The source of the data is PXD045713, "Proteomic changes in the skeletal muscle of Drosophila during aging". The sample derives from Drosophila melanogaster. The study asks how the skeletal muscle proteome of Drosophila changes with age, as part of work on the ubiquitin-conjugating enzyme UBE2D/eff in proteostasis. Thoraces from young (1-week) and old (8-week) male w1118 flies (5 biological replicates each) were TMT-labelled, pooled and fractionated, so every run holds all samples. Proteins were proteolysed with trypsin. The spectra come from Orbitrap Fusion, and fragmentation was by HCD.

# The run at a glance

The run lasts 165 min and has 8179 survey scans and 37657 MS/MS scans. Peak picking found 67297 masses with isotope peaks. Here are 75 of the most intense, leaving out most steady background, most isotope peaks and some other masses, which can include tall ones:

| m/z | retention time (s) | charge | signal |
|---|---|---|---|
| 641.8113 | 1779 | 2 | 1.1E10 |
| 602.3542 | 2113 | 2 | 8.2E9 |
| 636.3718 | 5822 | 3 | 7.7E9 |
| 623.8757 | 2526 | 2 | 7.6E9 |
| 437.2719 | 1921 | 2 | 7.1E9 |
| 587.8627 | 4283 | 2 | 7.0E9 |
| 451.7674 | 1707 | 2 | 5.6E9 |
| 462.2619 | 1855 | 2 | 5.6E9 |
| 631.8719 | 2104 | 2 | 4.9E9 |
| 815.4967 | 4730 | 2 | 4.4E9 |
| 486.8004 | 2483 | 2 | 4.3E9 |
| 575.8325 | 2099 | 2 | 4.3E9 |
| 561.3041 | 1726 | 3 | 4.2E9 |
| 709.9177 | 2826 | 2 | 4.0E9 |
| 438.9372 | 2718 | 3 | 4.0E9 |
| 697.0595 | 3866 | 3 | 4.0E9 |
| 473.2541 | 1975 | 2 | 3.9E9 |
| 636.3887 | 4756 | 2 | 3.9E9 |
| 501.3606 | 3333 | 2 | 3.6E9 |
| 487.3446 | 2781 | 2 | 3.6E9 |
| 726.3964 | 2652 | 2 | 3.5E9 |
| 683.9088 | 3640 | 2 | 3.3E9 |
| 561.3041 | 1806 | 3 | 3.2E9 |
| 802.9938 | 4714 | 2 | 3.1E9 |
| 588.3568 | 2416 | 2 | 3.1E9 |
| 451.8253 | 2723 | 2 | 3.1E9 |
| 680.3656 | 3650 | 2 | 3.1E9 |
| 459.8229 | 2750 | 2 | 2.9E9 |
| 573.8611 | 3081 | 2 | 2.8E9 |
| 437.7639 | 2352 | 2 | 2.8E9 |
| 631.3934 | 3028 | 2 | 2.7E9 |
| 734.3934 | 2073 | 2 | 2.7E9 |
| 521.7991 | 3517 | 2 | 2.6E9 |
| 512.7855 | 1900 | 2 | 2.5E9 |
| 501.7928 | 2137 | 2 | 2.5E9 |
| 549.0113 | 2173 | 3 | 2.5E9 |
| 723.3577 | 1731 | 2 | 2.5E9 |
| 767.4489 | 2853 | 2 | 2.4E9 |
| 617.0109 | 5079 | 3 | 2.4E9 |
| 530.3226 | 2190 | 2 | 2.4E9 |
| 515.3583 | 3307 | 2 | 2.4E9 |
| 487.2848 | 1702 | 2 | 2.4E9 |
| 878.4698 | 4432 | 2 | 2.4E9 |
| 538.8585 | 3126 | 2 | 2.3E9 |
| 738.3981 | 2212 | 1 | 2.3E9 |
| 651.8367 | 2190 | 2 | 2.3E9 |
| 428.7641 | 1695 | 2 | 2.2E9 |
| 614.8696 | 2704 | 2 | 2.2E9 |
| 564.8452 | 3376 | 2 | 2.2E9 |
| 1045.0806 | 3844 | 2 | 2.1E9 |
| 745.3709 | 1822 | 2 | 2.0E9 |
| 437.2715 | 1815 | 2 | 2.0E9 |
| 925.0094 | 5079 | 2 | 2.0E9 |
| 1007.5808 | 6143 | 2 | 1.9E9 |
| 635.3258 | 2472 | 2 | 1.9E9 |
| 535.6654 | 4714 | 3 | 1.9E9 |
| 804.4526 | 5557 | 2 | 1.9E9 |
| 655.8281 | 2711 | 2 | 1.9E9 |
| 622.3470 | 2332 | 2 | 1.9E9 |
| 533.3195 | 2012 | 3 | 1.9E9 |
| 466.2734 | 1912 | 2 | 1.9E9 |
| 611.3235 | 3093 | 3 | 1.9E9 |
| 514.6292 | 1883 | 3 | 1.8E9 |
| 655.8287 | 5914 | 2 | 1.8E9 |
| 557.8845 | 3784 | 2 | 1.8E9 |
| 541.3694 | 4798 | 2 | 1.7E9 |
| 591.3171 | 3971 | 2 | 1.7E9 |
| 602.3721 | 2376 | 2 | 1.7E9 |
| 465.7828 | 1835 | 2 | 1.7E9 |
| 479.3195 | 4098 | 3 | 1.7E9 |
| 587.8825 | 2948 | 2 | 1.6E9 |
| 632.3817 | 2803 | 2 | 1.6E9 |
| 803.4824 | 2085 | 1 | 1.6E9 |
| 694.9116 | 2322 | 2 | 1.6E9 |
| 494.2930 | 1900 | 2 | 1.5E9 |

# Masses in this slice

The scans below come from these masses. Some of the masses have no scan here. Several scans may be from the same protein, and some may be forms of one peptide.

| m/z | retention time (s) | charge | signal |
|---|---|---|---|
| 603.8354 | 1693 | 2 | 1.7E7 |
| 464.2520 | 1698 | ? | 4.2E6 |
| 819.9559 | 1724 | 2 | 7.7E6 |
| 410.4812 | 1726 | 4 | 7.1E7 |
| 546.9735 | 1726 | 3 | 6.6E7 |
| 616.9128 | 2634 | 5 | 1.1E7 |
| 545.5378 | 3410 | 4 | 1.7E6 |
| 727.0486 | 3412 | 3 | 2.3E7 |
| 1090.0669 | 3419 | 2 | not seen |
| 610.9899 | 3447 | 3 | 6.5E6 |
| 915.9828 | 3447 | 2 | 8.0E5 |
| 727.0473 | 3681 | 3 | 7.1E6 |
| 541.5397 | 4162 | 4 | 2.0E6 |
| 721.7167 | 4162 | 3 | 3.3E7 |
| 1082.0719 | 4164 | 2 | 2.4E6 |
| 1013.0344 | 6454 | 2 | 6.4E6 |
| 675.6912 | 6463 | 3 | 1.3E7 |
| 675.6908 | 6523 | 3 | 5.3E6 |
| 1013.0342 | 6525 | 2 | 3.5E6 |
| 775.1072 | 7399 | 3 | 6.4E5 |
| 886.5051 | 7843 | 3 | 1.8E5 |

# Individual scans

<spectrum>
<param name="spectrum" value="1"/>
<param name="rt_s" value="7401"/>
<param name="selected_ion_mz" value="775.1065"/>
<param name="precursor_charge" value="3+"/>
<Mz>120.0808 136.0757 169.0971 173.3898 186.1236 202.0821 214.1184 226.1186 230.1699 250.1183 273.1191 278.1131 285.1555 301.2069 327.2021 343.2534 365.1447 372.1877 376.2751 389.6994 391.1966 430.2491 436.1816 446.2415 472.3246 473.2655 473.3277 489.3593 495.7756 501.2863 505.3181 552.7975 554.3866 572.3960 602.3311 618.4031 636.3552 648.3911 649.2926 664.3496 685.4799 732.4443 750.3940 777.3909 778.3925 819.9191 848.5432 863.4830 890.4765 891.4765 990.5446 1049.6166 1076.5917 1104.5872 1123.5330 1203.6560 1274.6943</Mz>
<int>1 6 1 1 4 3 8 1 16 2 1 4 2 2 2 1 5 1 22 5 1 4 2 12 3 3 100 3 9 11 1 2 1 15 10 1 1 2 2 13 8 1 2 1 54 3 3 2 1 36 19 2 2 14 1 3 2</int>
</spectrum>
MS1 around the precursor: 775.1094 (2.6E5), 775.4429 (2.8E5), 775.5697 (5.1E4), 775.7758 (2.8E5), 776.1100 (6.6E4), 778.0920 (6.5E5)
Labelled peaks:
  136.0757 Imm-Y
  186.1236 VN-CO internal
  202.0821 SN internal
  214.1184 VN internal
  230.1699 whole tag
  250.1183 YN-CO internal
  273.1191 ASN internal
  278.1131 YN internal
  285.1555 NVA internal
  301.2069 b(1)
  327.2021 NLV internal
  365.1447 SNY internal
  372.1877 NVAS internal
  376.2751 y(1)
  391.1966 YNL internal
  430.2491 b(2)
  436.1816 ASNY internal
  473.3277 y(2)
  501.2863 b(3)
  554.3866 y(3)-H2O
  572.3960 y(3)
  636.3552 a(4)
  664.3496 b(4)
  685.4799 y(4)
  750.3940 a(5)
  778.3925 b(5)
  848.5432 y(5)
  863.4830 a(6)
  891.4765 b(6)
  990.5446 b(7)
  1049.6166 y(7)
  1076.5917 a(8)
  1104.5872 b(8)
  1203.6560 b(9)
  1274.6943 b(10)
Possible peptides: {"[+229.1629]-AEAYNLVNVASNYLVPK[+229.1629]": "99%"}
From: DNA-directed RNA polymerase I subunit RPA1 (RpI1, P91875)

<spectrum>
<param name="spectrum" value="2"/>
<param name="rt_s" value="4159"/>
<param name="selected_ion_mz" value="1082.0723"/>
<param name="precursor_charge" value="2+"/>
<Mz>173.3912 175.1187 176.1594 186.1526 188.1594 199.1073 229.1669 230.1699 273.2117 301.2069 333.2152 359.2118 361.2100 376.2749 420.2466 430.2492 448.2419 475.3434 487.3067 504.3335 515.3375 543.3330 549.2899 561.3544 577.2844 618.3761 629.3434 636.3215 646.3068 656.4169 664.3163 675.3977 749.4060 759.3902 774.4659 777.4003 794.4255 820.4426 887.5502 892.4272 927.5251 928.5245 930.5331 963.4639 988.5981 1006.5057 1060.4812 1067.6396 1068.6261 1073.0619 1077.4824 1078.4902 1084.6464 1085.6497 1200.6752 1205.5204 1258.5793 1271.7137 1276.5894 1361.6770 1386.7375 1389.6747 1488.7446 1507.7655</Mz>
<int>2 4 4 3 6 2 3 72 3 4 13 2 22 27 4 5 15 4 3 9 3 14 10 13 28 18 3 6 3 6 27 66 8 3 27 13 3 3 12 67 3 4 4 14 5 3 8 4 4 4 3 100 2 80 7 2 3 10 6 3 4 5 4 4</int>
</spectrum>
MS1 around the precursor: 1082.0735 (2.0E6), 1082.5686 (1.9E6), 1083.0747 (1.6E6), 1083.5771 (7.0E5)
Labelled peaks:
  199.1073 PT internal
  230.1699 whole tag
  333.2152 a(1)
  361.2100 b(1)
  376.2749 y(1)
  420.2466 a(2)
  448.2419 b(2)
  487.3067 y(2)-NH3
  504.3335 y(2)
  543.3330 y(9)++
  549.2899 a(3)
  561.3544 y(3)
  577.2844 b(3)
  618.3761 y(4)
  636.3215 a(4)
  646.3068 b(4)-H2O
  664.3163 b(4)
  675.3977 y(5)
  749.4060 a(5)
  759.3902 b(5)-H2O
  774.4659 y(6)
  777.4003 b(5)
  887.5502 y(7)
  892.4272 b(6)
  963.4639 b(7)
  988.5981 y(8)
  1060.4812 b(8)-H2O
  1067.6396 y(9)-H2O
  1068.6261 y(9)-NH3
  1073.0619 precursor-H2O++
  1078.4902 b(8)
  1085.6497 y(9)
  1200.6752 y(10)
  1258.5793 b(10)-H2O
  1271.7137 y(11)
  1276.5894 b(10)
  1361.6770 a(11)
  1386.7375 y(12)
  1389.6747 b(11)
  1488.7446 b(12)
Possible peptides: {"[+229.1629]-MSESLDADPTLVGGGQK[+229.1629]": "99%"}
From: Ras-related protein Rab-3 (Rab3, P25228)

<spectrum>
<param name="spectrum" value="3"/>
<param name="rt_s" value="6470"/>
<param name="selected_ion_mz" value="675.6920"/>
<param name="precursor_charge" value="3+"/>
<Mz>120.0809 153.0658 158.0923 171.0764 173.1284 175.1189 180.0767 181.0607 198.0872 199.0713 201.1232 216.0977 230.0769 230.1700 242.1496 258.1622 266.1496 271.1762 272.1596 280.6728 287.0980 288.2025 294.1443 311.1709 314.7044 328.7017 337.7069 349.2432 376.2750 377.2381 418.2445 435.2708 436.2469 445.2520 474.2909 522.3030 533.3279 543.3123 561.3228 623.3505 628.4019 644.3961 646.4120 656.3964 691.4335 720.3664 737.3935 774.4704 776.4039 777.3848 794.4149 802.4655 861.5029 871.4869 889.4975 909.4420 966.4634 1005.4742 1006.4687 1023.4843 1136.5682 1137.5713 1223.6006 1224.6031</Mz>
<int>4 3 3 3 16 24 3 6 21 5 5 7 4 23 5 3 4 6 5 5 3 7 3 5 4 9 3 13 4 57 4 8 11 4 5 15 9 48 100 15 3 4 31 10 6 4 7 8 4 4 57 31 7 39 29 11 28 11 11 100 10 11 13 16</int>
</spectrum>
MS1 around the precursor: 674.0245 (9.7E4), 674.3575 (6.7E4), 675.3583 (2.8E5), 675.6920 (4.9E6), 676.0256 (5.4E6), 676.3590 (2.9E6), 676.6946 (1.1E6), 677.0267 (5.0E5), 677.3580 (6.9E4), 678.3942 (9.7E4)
Labelled peaks:
  120.0809 Imm-F
  158.0923 y(1)-NH3
  173.1284 SL-CO internal
  175.1189 y(1)
  198.0872 QS-H2O internal
  201.1232 SL internal
  216.0977 QS internal
  230.0769 GGD internal
  230.1700 whole tag
  242.1496 LQ internal
  271.1762 y(2)-NH3
  287.0980 DGN internal
  288.2025 y(2)
  349.2432 a(1)
  377.2381 b(1)
  418.2445 y(3)-NH3
  435.2708 y(3)
  474.2909 b(2)
  522.3030 y(4)
  533.3279 a(3)
  543.3123 b(3)-H2O
  561.3228 b(3)
  623.3505 y(5)
  656.3964 b(4)-H2O
  720.3664 y(6)-NH3
  737.3935 y(6)
  774.4704 a(5)
  777.3848 y(7)-NH3
  794.4149 y(7)
  802.4655 b(5)
  861.5029 a(6)
  871.4869 b(6)-H2O
  889.4975 b(6)
  909.4420 y(8)
  966.4634 y(9)
  1005.4742 y(10)-H2O
  1006.4687 y(10)-H2O isotope
  1023.4843 y(10)
  1136.5682 y(11)
  1137.5713 y(11) isotope
  1223.6006 y(12)
  1224.6031 y(12) isotope
Possible peptides: {"[+229.1629]-FPSLQSLGGDGNTSFLR": "99%"}
From: Ankyrin 2, isoform AB (Ank2, A0A9F2H0Y4)

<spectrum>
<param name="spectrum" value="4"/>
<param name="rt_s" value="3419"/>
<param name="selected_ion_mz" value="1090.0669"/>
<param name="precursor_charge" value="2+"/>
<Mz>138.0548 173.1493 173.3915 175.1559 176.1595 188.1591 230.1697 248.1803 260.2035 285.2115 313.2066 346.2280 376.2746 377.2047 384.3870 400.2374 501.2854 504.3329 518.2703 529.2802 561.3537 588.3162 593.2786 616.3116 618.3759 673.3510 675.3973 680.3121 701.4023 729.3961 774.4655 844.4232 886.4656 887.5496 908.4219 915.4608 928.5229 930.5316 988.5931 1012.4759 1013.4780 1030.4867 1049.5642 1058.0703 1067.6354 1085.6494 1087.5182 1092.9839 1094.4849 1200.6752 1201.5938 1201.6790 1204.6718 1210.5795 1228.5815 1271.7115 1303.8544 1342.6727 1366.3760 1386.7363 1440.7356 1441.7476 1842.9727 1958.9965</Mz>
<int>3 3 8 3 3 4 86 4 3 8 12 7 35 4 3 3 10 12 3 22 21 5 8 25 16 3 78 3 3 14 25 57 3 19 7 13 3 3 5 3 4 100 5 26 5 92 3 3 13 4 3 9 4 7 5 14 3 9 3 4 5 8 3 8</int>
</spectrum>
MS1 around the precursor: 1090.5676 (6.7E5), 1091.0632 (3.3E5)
Against scan 2, the neutral mass is about 15.99 Da heavier. Shared peaks include scan 2's y(5), y(6), y(7), y(8), y(9), y(10), y(11) and y(12). Shifted by that mass: that scan's b(1) to 377.2047, b(3) to 593.2786, b(4) to 680.3121, b(6) to 908.4219, b(8) to 1094.4849.
Labelled peaks:
  230.1697 whole tag
  376.2746 y(1)
  377.2047 b(1)
  400.2374 b(2)-CH4SO
  504.3329 y(2)
  529.2802 b(3)-CH4SO
  561.3537 y(3)
  593.2786 b(3)
  616.3116 b(4)-CH4SO
  618.3759 y(4)
  675.3973 y(5)
  680.3121 b(4)
  729.3961 b(5)-CH4SO
  774.4655 y(6)
  844.4232 b(6)-CH4SO
  887.5496 y(7)
  908.4219 b(6)
  915.4608 b(7)-CH4SO
  988.5931 y(8)
  1030.4867 b(8)-CH4SO
  1058.0703 precursor-CH4SO++
  1067.6354 y(9)-H2O
  1085.6494 y(9)
  1094.4849 b(8)
  1200.6752 y(10)
  1228.5815 b(10)-CH4SO
  1271.7115 y(11)
  1386.7363 y(12)
  1440.7356 b(12)-CH4SO
  1441.7476 b(12)-CH4SO isotope
Possible peptides: {"[+229.1629]-M[+15.9949]SESLDADPTLVGGGQK[+229.1629]": "99%"}
From: Ras-related protein Rab-3 (Rab3, P25228)

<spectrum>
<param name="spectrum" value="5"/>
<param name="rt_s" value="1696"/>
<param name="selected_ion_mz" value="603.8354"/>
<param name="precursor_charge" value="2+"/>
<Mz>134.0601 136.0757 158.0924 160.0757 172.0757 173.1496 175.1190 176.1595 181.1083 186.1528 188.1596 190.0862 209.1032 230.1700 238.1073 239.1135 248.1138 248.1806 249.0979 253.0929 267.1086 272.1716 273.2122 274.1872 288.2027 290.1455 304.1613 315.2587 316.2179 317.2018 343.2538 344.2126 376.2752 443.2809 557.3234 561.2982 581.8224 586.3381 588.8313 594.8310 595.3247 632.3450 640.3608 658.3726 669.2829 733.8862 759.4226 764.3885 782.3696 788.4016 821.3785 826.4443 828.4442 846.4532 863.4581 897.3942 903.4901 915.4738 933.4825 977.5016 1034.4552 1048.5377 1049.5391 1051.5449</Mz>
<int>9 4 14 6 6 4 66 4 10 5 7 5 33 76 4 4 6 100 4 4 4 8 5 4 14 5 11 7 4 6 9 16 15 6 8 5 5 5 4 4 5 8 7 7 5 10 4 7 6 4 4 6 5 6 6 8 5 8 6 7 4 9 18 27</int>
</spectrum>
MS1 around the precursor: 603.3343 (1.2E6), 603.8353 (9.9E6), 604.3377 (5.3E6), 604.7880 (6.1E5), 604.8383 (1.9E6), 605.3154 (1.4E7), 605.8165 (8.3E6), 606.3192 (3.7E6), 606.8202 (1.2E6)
Labelled peaks:
  158.0924 y(1)-NH3
  175.1190 y(1)
  230.1700 whole tag
  274.1872 y(2)
  316.2179 a(1)
  344.2126 b(1)
  443.2809 b(2)
  557.3234 b(3)
  594.8310 precursor-H2O++
  595.3247 precursor-NH3++
  640.3608 b(4)-H2O
  658.3726 b(4)
  759.4226 b(5)
  764.3885 y(7)
  828.4442 b(6)-H2O
  846.4532 b(6)
  863.4581 y(8)
  915.4738 b(7)-H2O
  933.4825 b(7)
Possible peptides: {"[+229.1629]-NVNTTSSVR": "99%"}
From: ATP-binding cassette sub-family D member 1 (Abcd1, Q7JUN3)

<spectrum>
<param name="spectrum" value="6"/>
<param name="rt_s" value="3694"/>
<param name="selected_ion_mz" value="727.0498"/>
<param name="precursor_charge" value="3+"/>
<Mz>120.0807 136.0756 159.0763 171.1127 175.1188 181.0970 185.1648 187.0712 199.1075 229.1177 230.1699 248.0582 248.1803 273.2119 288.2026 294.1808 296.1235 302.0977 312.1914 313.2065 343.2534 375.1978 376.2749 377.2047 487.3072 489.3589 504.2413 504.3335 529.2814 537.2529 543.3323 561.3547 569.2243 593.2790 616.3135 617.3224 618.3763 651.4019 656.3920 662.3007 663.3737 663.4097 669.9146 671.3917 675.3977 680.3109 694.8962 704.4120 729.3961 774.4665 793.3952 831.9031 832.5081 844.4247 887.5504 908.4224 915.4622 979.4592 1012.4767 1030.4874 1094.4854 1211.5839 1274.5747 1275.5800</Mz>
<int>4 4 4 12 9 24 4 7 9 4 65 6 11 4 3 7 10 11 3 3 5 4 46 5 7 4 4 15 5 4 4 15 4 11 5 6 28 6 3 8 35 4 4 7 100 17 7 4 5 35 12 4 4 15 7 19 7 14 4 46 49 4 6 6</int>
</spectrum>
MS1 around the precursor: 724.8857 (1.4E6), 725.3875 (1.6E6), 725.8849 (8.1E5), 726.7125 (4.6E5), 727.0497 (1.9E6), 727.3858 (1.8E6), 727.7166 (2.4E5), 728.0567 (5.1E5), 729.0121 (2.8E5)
The same neutral mass as scan 4, at another charge, but 5 min later. Shared peaks include that scan's b(8), y(1), y(2), y(3), y(4), y(5), y(6) and y(7).
Labelled peaks:
  159.0763 DA-CO internal
  171.1127 PT-CO internal
  181.0970 PT-H2O internal
  187.0712 DA internal
  199.1075 PT internal
  229.1177 LD internal
  230.1699 whole tag
  294.1808 PTL-H2O internal
  302.0977 DAD internal
  312.1914 PTL internal
  376.2749 y(1)
  377.2047 b(1)
  487.3072 y(2)-NH3
  504.3335 y(2)
  529.2814 b(3)-CH4SO
  543.3323 y(9)++
  561.3547 y(3)
  593.2790 b(3)
  616.3135 b(4)-CH4SO
  618.3763 y(4)
  662.3007 b(4)-H2O
  675.3977 y(5)
  680.3109 b(4)
  729.3961 b(5)-CH4SO
  774.4665 y(6)
  793.3952 b(5)
  844.4247 b(6)-CH4SO
  887.5504 y(7)
  908.4224 b(6)
  915.4622 b(7)-CH4SO
  979.4592 b(7)
  1030.4874 b(8)-CH4SO
  1094.4854 b(8)
  1274.5747 b(10)-H2O
  1275.5800 b(10)-H2O isotope
Possible peptides: {"[+229.1629]-M[+15.9949]SESLDADPTLVGGGQK[+229.1629]": "99%"}
From: Ras-related protein Rab-3 (Rab3, P25228)

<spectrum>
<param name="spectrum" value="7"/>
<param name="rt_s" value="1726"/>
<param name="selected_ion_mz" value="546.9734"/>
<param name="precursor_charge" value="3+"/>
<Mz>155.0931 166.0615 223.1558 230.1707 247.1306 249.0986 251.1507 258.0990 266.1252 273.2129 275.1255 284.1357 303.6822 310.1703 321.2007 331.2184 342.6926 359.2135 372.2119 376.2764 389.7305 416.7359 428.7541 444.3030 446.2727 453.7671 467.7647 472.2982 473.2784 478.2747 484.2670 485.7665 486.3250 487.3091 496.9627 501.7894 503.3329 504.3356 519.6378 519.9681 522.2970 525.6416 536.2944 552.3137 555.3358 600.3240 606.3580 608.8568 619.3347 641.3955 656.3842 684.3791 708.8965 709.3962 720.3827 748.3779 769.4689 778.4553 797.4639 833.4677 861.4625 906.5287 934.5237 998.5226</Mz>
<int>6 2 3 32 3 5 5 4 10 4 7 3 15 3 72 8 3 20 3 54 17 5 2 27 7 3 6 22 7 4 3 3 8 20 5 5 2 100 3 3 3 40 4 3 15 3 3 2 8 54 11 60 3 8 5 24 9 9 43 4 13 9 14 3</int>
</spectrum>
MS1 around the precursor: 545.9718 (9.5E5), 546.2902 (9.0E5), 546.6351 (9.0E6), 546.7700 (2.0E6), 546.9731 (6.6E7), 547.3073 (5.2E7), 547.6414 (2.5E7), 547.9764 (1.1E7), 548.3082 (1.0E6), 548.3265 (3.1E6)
Labelled peaks:
  223.1558 LH-CO internal
  230.1707 whole tag
  247.1306 HH-CO internal
  251.1507 LH internal
  266.1252 HQ internal
  275.1255 HH internal
  321.2007 y(3)++
  331.2184 a(1)
  359.2135 b(1)
  376.2764 y(1)
  389.7305 y(4)++
  444.3030 a(2)
  446.2727 y(5)++
  472.2982 b(2)
  486.3250 y(2)-H2O
  487.3091 y(2)-NH3
  501.7894 y(6)-H2O++
  504.3356 y(2)
  525.6416 precursor-CH4SO+++
  555.3358 b(3)-CH4SO
  619.3347 b(3)
  641.3955 y(3)
  684.3791 b(4)-CH4SO
  720.3827 a(4)
  748.3779 b(4)
  778.4553 y(4)
  797.4639 b(5)-CH4SO
  833.4677 a(5)
  861.4625 b(5)
  934.5237 b(6)-CH4SO
  998.5226 b(6)
Possible peptides: {"[+229.1629]-EIM[+15.9949]ELHHQK[+229.1629]": "99%"}
From: Superoxide dismutase [Mn], mitochondrial (Sod2, Q00637)

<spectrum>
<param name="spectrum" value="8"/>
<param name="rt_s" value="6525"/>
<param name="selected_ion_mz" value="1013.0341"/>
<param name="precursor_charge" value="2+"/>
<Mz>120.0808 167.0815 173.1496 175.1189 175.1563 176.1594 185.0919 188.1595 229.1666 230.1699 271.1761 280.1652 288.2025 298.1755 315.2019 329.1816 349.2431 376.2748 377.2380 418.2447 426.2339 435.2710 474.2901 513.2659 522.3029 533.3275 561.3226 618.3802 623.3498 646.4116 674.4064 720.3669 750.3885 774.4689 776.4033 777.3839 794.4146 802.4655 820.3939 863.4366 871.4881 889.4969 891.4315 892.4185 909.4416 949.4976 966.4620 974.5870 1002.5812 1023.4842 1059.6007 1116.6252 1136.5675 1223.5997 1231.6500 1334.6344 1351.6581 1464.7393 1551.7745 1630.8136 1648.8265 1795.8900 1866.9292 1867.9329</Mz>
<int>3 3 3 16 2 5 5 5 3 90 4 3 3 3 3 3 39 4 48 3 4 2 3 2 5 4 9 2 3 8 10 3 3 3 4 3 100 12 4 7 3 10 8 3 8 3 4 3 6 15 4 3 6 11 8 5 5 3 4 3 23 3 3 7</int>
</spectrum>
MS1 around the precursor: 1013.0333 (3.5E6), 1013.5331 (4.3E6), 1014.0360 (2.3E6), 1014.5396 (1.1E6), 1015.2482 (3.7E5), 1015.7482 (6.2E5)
The same neutral mass as scan 3, at another charge. The peaks in common include scan 3's y(4), y(5), y(7), y(8), y(9), y(10), y(11) and y(12).
Labelled peaks:
  120.0808 Imm-F
  167.0815 PS-H2O internal
  175.1189 y(1)
  185.0919 PS internal
  230.1699 whole tag
  271.1761 y(2)-NH3
  280.1652 PSL-H2O internal
  288.2025 y(2)
  298.1755 PSL internal
  329.1816 SLQ internal
  349.2431 a(1)
  377.2380 b(1)
  418.2447 y(3)-NH3
  426.2339 PSLQ internal
  435.2710 y(3)
  474.2901 b(2)
  513.2659 PSLQS internal
  522.3029 y(4)
  533.3275 a(3)
  561.3226 b(3)
  623.3498 y(5)
  646.4116 a(4)
  674.4064 b(4)
  720.3669 y(6)-NH3
  774.4689 a(5)
  777.3839 y(7)-NH3
  794.4146 y(7)
  802.4655 b(5)
  871.4881 b(6)-H2O
  889.4969 b(6)
  891.4315 y(8)-H2O
  892.4185 y(8)-NH3
  909.4416 y(8)
  966.4620 y(9)
  974.5870 a(7)
  1002.5812 b(7)
  1023.4842 y(10)
  1059.6007 b(8)
  1116.6252 b(9)
  1136.5675 y(11)
  1223.5997 y(12)
  1231.6500 b(10)
  1334.6344 y(13)-NH3
  1351.6581 y(13)
  1464.7393 y(14)
  1551.7745 y(15)
  1630.8136 y(16)-H2O
  1648.8265 y(16)
Possible peptides: {"[+229.1629]-FPSLQSLGGDGNTSFLR": "99%"}
From: Ankyrin 2, isoform AB (Ank2, A0A9F2H0Y4)

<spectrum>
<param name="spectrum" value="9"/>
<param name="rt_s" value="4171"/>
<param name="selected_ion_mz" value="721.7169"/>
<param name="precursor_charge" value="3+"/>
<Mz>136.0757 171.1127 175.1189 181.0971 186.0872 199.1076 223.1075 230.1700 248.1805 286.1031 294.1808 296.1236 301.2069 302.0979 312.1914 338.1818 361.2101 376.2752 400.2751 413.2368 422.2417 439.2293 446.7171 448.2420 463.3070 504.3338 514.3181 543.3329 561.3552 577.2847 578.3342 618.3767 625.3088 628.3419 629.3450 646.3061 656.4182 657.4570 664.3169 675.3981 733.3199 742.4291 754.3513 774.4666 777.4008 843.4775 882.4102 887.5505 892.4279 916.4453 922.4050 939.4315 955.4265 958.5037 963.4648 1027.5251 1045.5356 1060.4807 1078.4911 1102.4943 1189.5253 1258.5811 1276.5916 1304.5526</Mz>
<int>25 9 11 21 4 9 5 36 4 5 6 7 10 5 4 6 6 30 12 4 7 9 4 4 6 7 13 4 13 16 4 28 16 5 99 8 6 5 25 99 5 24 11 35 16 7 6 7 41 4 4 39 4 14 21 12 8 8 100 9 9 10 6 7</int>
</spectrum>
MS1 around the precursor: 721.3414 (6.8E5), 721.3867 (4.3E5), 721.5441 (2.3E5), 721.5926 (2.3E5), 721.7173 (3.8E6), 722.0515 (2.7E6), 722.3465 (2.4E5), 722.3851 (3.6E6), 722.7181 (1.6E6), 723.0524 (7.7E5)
Same neutral mass as scan 2, in a different charge state and at about the same time. The peaks in common include scan 2's y(1), y(2), y(3), y(4), y(5), y(6), y(7) and y(9)++.
Labelled peaks:
  171.1127 PT-CO internal
  181.0971 PT-H2O internal
  186.0872 GQ internal
  199.1076 PT internal
  230.1700 whole tag
  294.1808 PTL-H2O internal
  302.0979 DAD internal
  312.1914 PTL internal
  361.2101 b(1)
  376.2752 y(1)
  448.2420 b(2)
  504.3338 y(2)
  543.3329 y(9)++
  561.3552 y(3)
  577.2847 b(3)
  618.3767 y(4)
  646.3061 b(4)-H2O
  664.3169 b(4)
  675.3981 y(5)
  774.4666 y(6)
  777.4008 b(5)
  887.5505 y(7)
  892.4279 b(6)
  963.4648 b(7)
  1060.4807 b(8)-H2O
  1078.4911 b(8)
  1258.5811 b(10)-H2O
  1276.5916 b(10)
Possible peptides: {"[+229.1629]-MSESLDADPTLVGGGQK[+229.1629]": "99%"}
From: Ras-related protein Rab-3 (Rab3, P25228)

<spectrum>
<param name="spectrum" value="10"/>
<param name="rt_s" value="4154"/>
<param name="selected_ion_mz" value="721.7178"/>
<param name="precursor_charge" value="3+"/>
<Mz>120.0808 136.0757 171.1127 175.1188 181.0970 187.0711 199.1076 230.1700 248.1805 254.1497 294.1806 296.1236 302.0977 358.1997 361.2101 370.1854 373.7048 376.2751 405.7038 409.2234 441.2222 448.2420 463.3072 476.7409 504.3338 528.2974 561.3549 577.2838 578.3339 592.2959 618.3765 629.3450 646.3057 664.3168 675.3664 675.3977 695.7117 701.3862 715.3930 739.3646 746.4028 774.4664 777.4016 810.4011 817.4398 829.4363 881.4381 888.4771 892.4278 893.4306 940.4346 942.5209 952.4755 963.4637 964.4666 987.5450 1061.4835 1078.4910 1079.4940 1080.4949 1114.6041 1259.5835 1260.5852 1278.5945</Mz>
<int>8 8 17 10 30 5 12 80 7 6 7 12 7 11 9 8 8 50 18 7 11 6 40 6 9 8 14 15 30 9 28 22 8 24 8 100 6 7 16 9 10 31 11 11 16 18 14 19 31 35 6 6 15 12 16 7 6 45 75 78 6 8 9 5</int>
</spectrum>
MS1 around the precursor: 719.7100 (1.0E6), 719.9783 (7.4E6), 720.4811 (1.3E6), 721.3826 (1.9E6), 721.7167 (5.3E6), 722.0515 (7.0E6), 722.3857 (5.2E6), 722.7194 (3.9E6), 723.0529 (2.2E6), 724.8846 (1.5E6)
Same neutral mass as scan 2, at another charge and at about the same time. The peaks in common include that scan's b(7), b(8), y(1), y(2), y(3), y(4), y(5) and y(6).
Labelled peaks:
  230.1700 whole tag
  302.0977 DAD internal
  361.2101 b(1)
  376.2751 y(1)
  448.2420 b(2)
  504.3338 y(2)
  561.3549 y(3)
  577.2838 b(3)
  618.3765 y(4)
  646.3057 b(4)-H2O
  664.3168 b(4)
  675.3977 y(5)
  774.4664 y(6)
  777.4016 b(5)
  892.4278 b(6)
  893.4306 b(6) isotope
  963.4637 b(7)
  1078.4910 b(8)
Possible peptides: {"[+229.1629]-MSESLDADPTLVGGGQK[+229.1629]": "99%"}
From: Ras-related protein Rab-3 (Rab3, P25228)

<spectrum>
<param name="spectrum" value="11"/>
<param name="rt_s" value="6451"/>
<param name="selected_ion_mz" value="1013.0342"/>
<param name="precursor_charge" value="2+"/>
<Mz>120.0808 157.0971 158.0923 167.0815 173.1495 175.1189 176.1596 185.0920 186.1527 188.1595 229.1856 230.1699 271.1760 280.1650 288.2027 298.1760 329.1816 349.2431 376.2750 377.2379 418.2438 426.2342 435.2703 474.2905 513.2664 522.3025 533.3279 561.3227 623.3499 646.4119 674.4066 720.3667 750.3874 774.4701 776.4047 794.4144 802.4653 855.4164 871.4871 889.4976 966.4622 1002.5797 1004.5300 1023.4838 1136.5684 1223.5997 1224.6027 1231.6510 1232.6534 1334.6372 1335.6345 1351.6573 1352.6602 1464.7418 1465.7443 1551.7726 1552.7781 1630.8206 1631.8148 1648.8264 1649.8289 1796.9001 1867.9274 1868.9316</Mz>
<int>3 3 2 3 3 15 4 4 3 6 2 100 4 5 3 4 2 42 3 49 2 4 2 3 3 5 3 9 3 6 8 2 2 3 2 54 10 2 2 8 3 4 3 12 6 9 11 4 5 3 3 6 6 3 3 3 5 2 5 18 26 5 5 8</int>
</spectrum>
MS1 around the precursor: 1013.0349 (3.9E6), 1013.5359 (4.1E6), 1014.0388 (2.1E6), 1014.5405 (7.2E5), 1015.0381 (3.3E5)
The same precursor as scan 8. Recurring here: scan 8's y(9), y(10), y(11), y(12), y(13), y(14), y(15) and y(16).
Labelled peaks:
  120.0808 Imm-F
  157.0971 PS-CO internal
  158.0923 y(1)-NH3
  167.0815 PS-H2O internal
  175.1189 y(1)
  185.0920 PS internal
  230.1699 whole tag
  271.1760 y(2)-NH3
  280.1650 PSL-H2O internal
  288.2027 y(2)
  298.1760 PSL internal
  329.1816 SLQ internal
  349.2431 a(1)
  377.2379 b(1)
  418.2438 y(3)-NH3
  426.2342 PSLQ internal
  435.2703 y(3)
  474.2905 b(2)
  513.2664 PSLQS internal
  522.3025 y(4)
  533.3279 a(3)
  561.3227 b(3)
  623.3499 y(5)
  646.4119 a(4)
  674.4066 b(4)
  720.3667 y(6)-NH3
  774.4701 a(5)
  794.4144 y(7)
  802.4653 b(5)
  871.4871 b(6)-H2O
  889.4976 b(6)
  966.4622 y(9)
  1002.5797 b(7)
  1023.4838 y(10)
  1136.5684 y(11)
  1223.5997 y(12)
  1224.6027 y(12) isotope
  1231.6510 b(10)
  1232.6534 b(10) isotope
  1334.6372 y(13)-NH3
  1335.6345 y(13)-NH3 isotope
  1351.6573 y(13)
  1352.6602 y(13) isotope
  1464.7418 y(14)
  1465.7443 y(14) isotope
  1551.7726 y(15)
  1552.7781 y(15) isotope
  1630.8206 y(16)-H2O
  1648.8264 y(16)
  1649.8289 y(16) isotope
Possible peptides: {"[+229.1629]-FPSLQSLGGDGNTSFLR": "99%"}
From: Ankyrin 2, isoform AB (Ank2, A0A9F2H0Y4)

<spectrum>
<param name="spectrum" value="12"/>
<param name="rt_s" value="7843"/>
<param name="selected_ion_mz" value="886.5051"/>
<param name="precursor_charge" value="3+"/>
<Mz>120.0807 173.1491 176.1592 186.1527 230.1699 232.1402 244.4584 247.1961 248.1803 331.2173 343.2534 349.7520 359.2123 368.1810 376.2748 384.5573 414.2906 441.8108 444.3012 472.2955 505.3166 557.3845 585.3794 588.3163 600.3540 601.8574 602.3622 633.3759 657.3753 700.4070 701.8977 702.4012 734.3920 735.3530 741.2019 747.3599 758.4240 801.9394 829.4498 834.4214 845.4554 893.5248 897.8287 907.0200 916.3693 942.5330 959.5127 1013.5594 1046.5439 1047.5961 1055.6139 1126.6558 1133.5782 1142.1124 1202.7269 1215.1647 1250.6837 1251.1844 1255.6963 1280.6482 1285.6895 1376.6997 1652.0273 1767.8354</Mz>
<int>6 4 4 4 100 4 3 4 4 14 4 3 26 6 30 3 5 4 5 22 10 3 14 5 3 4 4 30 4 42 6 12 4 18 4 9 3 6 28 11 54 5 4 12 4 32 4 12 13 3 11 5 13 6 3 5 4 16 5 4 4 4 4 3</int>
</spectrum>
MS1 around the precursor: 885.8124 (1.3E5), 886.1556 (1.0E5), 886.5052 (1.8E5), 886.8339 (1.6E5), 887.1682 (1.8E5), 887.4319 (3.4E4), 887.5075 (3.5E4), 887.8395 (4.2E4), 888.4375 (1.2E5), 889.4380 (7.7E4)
Labelled peaks:
  230.1699 whole tag
  331.2173 a(1)
  359.2123 b(1)
  376.2748 y(1)
  444.3012 a(2)
  472.2955 b(2)
  505.3166 y(2)
  557.3845 a(3)
  585.3794 b(3)
  601.8574 y(6)++
  602.3622 y(6)++ isotope
  633.3759 y(3)
  657.3753 y(7)-H2O++
  700.4070 b(4)
  701.8977 y(8)++
  801.9394 y(10)++
  829.4498 b(5)
  845.4554 y(5)
  907.0200 b(12)++
  942.5330 b(6)
  1055.6139 b(7)
  1126.6558 b(8)
  1255.6963 b(9)
Possible peptides: {"[+229.1629]-ELLDELIAEAEK[+229.1629]PDQEK[+229.1629]": "90%"}
From: Centrosome-associated zinc finger protein Cp190 (Cp190, Q24478)

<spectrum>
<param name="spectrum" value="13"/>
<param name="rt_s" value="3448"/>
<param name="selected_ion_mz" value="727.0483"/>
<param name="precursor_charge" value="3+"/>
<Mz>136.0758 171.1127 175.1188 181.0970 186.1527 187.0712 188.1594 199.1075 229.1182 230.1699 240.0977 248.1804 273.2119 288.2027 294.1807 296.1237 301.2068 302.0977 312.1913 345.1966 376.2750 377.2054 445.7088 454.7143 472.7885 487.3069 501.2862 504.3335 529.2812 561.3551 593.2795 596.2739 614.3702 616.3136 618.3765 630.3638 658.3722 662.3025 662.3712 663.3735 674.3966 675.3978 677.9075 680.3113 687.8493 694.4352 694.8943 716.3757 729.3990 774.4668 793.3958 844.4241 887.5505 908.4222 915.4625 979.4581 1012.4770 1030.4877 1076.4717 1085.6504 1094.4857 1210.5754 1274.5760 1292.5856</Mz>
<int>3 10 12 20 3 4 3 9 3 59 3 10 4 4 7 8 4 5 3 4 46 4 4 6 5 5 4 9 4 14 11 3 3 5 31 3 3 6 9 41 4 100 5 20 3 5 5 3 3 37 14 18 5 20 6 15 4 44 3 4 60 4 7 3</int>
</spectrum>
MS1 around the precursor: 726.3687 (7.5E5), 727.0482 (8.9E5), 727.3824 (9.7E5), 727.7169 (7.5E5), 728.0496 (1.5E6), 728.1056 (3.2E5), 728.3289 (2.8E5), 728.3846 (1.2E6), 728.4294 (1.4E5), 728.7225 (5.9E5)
The same neutral mass as scan 4, at another charge and at about the same time. The peaks in common include that scan's y(1), y(2), y(3), y(4), y(5), y(6), y(7) and y(9).
Labelled peaks:
  171.1127 PT-CO internal
  181.0970 PT-H2O internal
  187.0712 DA internal
  199.1075 PT internal
  229.1182 LD internal
  230.1699 whole tag
  294.1807 PTL-H2O internal
  302.0977 DAD internal
  312.1913 PTL internal
  376.2750 y(1)
  377.2054 b(1)
  487.3069 y(2)-NH3
  504.3335 y(2)
  529.2812 b(3)-CH4SO
  561.3551 y(3)
  593.2795 b(3)
  616.3136 b(4)-CH4SO
  618.3765 y(4)
  658.3722 y(5)-NH3
  662.3025 b(4)-H2O
  675.3978 y(5)
  680.3113 b(4)
  729.3990 b(5)-CH4SO
  774.4668 y(6)
  793.3958 b(5)
  844.4241 b(6)-CH4SO
  887.5505 y(7)
  908.4222 b(6)
  915.4625 b(7)-CH4SO
  979.4581 b(7)
  1030.4877 b(8)-CH4SO
  1076.4717 b(8)-H2O
  1085.6504 y(9)
  1094.4857 b(8)
  1274.5760 b(10)-H2O
  1292.5856 b(10)
Possible peptides: {"[+229.1629]-M[+15.9949]SESLDADPTLVGGGQK[+229.1629]": "99%"}
From: Ras-related protein Rab-3 (Rab3, P25228)

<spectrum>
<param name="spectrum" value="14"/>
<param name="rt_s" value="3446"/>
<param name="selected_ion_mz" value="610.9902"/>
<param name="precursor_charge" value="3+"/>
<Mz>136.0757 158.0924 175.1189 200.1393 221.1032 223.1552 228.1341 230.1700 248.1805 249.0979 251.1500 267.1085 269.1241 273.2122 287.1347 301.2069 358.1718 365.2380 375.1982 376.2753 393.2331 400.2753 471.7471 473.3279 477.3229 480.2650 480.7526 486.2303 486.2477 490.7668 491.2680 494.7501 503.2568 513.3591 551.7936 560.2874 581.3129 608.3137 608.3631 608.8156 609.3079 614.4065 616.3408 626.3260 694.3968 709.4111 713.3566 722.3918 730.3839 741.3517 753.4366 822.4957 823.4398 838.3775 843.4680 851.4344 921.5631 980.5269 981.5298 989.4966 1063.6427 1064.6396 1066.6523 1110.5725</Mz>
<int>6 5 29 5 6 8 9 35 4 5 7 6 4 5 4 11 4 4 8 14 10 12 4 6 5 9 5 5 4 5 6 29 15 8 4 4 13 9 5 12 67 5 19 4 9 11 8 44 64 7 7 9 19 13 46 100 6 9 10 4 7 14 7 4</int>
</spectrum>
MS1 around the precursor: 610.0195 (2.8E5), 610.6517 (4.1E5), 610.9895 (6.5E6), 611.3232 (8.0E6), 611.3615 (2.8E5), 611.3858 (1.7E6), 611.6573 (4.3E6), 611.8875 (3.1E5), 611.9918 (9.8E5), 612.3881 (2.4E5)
Labelled peaks:
  136.0757 Imm-Y
  158.0924 y(1)-NH3
  175.1189 y(1)
  200.1393 LN-CO internal
  223.1552 HL-CO internal
  228.1341 LN internal
  230.1700 whole tag
  249.0979 EH-H2O internal
  251.1500 HL internal
  267.1085 EH internal
  287.1347 y(2)-NH3
  358.1718 y(3)-NH3
  365.2380 a(1)
  375.1982 y(3)
  393.2331 b(1)
  480.2650 b(2)
  486.2303 y(4)-NH3
  490.7668 y(8)++
  491.2680 y(8)++ isotope
  494.7501 b(6)++
  503.2568 y(4)
  581.3129 a(3)
  608.3137 b(8)++
  608.8156 b(8)++ isotope
  609.3079 b(3)
  616.3408 y(5)
  694.3968 a(4)
  713.3566 y(6)-NH3
  722.3918 b(4)
  730.3839 y(6)
  823.4398 a(5)
  843.4680 y(7)
  851.4344 b(5)
  980.5269 y(8)
  981.5298 y(8) isotope
Possible peptides: {"[+229.1629]-YSELEHLNIQAER": "99%"}
From: RILP-like protein homolog (Rilpl, O76878)

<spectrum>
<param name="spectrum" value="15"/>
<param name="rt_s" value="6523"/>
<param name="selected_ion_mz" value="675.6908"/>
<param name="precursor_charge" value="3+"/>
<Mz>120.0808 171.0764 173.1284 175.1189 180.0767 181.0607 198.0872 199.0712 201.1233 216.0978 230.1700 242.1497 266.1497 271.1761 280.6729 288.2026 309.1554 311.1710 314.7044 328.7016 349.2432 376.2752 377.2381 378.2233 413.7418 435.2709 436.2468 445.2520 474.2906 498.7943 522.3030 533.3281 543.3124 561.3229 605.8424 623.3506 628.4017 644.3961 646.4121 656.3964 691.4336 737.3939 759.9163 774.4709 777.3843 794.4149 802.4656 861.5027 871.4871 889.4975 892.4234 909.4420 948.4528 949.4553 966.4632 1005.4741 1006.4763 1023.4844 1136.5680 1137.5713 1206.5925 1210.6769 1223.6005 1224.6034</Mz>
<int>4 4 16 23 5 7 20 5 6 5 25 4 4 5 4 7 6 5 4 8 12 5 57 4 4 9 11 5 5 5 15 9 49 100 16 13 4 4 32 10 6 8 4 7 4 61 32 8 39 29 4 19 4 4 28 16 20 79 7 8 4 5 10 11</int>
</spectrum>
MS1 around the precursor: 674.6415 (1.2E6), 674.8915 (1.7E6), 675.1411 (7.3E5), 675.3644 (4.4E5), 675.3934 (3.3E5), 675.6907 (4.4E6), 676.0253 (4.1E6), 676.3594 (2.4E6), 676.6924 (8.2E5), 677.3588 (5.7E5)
Same neutral mass as scan 8, in a different charge state and at about the same time. Recurring here: scan 8's y(4), y(5), y(7), y(8), y(9), y(10), y(11) and y(12).
Labelled peaks:
  120.0808 Imm-F
  173.1284 SL-CO internal
  175.1189 y(1)
  198.0872 QS-H2O internal
  201.1233 SL internal
  216.0978 QS internal
  230.1700 whole tag
  242.1497 LQ internal
  271.1761 y(2)-NH3
  288.2026 y(2)
  349.2432 a(1)
  377.2381 b(1)
  435.2709 y(3)
  474.2906 b(2)
  522.3030 y(4)
  533.3281 a(3)
  543.3124 b(3)-H2O
  561.3229 b(3)
  623.3506 y(5)
  656.3964 b(4)-H2O
  737.3939 y(6)
  774.4709 a(5)
  777.3843 y(7)-NH3
  794.4149 y(7)
  802.4656 b(5)
  861.5027 a(6)
  871.4871 b(6)-H2O
  889.4975 b(6)
  892.4234 y(8)-NH3
  909.4420 y(8)
  948.4528 y(9)-H2O
  949.4553 y(9)-H2O isotope
  966.4632 y(9)
  1005.4741 y(10)-H2O
  1023.4844 y(10)
  1136.5680 y(11)
  1137.5713 y(11) isotope
  1223.6005 y(12)
  1224.6034 y(12) isotope
Possible peptides: {"[+229.1629]-FPSLQSLGGDGNTSFLR": "99%"}
From: Ankyrin 2, isoform AB (Ank2, A0A9F2H0Y4)

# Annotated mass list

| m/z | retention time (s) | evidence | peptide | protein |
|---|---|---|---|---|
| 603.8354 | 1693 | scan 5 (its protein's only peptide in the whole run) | [+229.1629]-NVNTTSSVR | Abcd1 (rests on one peptide) |
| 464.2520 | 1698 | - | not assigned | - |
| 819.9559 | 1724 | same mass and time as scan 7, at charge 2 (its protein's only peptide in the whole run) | [+229.1629]-EIM[+15.9949]ELHHQK[+229.1629] | Sod2 (rests on one peptide) |
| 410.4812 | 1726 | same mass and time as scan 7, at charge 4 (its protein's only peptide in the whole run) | [+229.1629]-EIM[+15.9949]ELHHQK[+229.1629] | Sod2 (rests on one peptide) |
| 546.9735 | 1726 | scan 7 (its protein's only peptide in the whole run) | [+229.1629]-EIM[+15.9949]ELHHQK[+229.1629] | Sod2 (rests on one peptide) |
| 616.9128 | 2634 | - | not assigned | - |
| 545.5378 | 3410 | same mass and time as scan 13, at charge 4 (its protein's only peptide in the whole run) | [+229.1629]-M[+15.9949]SESLDADPTLVGGGQK[+229.1629] | Rab3 (rests on one peptide) |
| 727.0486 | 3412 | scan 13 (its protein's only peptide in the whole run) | [+229.1629]-M[+15.9949]SESLDADPTLVGGGQK[+229.1629] | Rab3 (rests on one peptide) |
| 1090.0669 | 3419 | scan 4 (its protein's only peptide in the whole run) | [+229.1629]-M[+15.9949]SESLDADPTLVGGGQK[+229.1629] | Rab3 (rests on one peptide) |
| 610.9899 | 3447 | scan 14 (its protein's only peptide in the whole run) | [+229.1629]-YSELEHLNIQAER | Rilpl (rests on one peptide) |
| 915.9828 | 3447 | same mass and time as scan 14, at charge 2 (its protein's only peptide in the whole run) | [+229.1629]-YSELEHLNIQAER | Rilpl (rests on one peptide) |
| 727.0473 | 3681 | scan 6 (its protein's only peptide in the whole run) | [+229.1629]-M[+15.9949]SESLDADPTLVGGGQK[+229.1629] | Rab3 (rests on one peptide) |
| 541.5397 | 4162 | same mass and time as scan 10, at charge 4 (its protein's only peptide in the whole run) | [+229.1629]-MSESLDADPTLVGGGQK[+229.1629] | Rab3 (rests on one peptide) |
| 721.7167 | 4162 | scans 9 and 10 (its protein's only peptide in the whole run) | [+229.1629]-MSESLDADPTLVGGGQK[+229.1629] | Rab3 (rests on one peptide) |
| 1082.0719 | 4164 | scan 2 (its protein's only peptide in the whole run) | [+229.1629]-MSESLDADPTLVGGGQK[+229.1629] | Rab3 (rests on one peptide) |
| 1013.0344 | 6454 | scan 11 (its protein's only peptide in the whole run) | [+229.1629]-FPSLQSLGGDGNTSFLR | Ank2 (rests on one peptide) |
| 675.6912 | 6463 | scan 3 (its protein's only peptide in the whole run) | [+229.1629]-FPSLQSLGGDGNTSFLR | Ank2 (rests on one peptide) |
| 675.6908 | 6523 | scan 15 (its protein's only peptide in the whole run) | [+229.1629]-FPSLQSLGGDGNTSFLR | Ank2 (rests on one peptide) |
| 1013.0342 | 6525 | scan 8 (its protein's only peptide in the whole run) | [+229.1629]-FPSLQSLGGDGNTSFLR | Ank2 (rests on one peptide) |
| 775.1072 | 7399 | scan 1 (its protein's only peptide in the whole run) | [+229.1629]-AEAYNLVNVASNYLVPK[+229.1629] | RpI1 (rests on one peptide) |
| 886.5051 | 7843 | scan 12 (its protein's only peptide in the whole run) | [+229.1629]-ELLDELIAEAEK[+229.1629]PDQEK[+229.1629] | Cp190 (rests on one peptide) |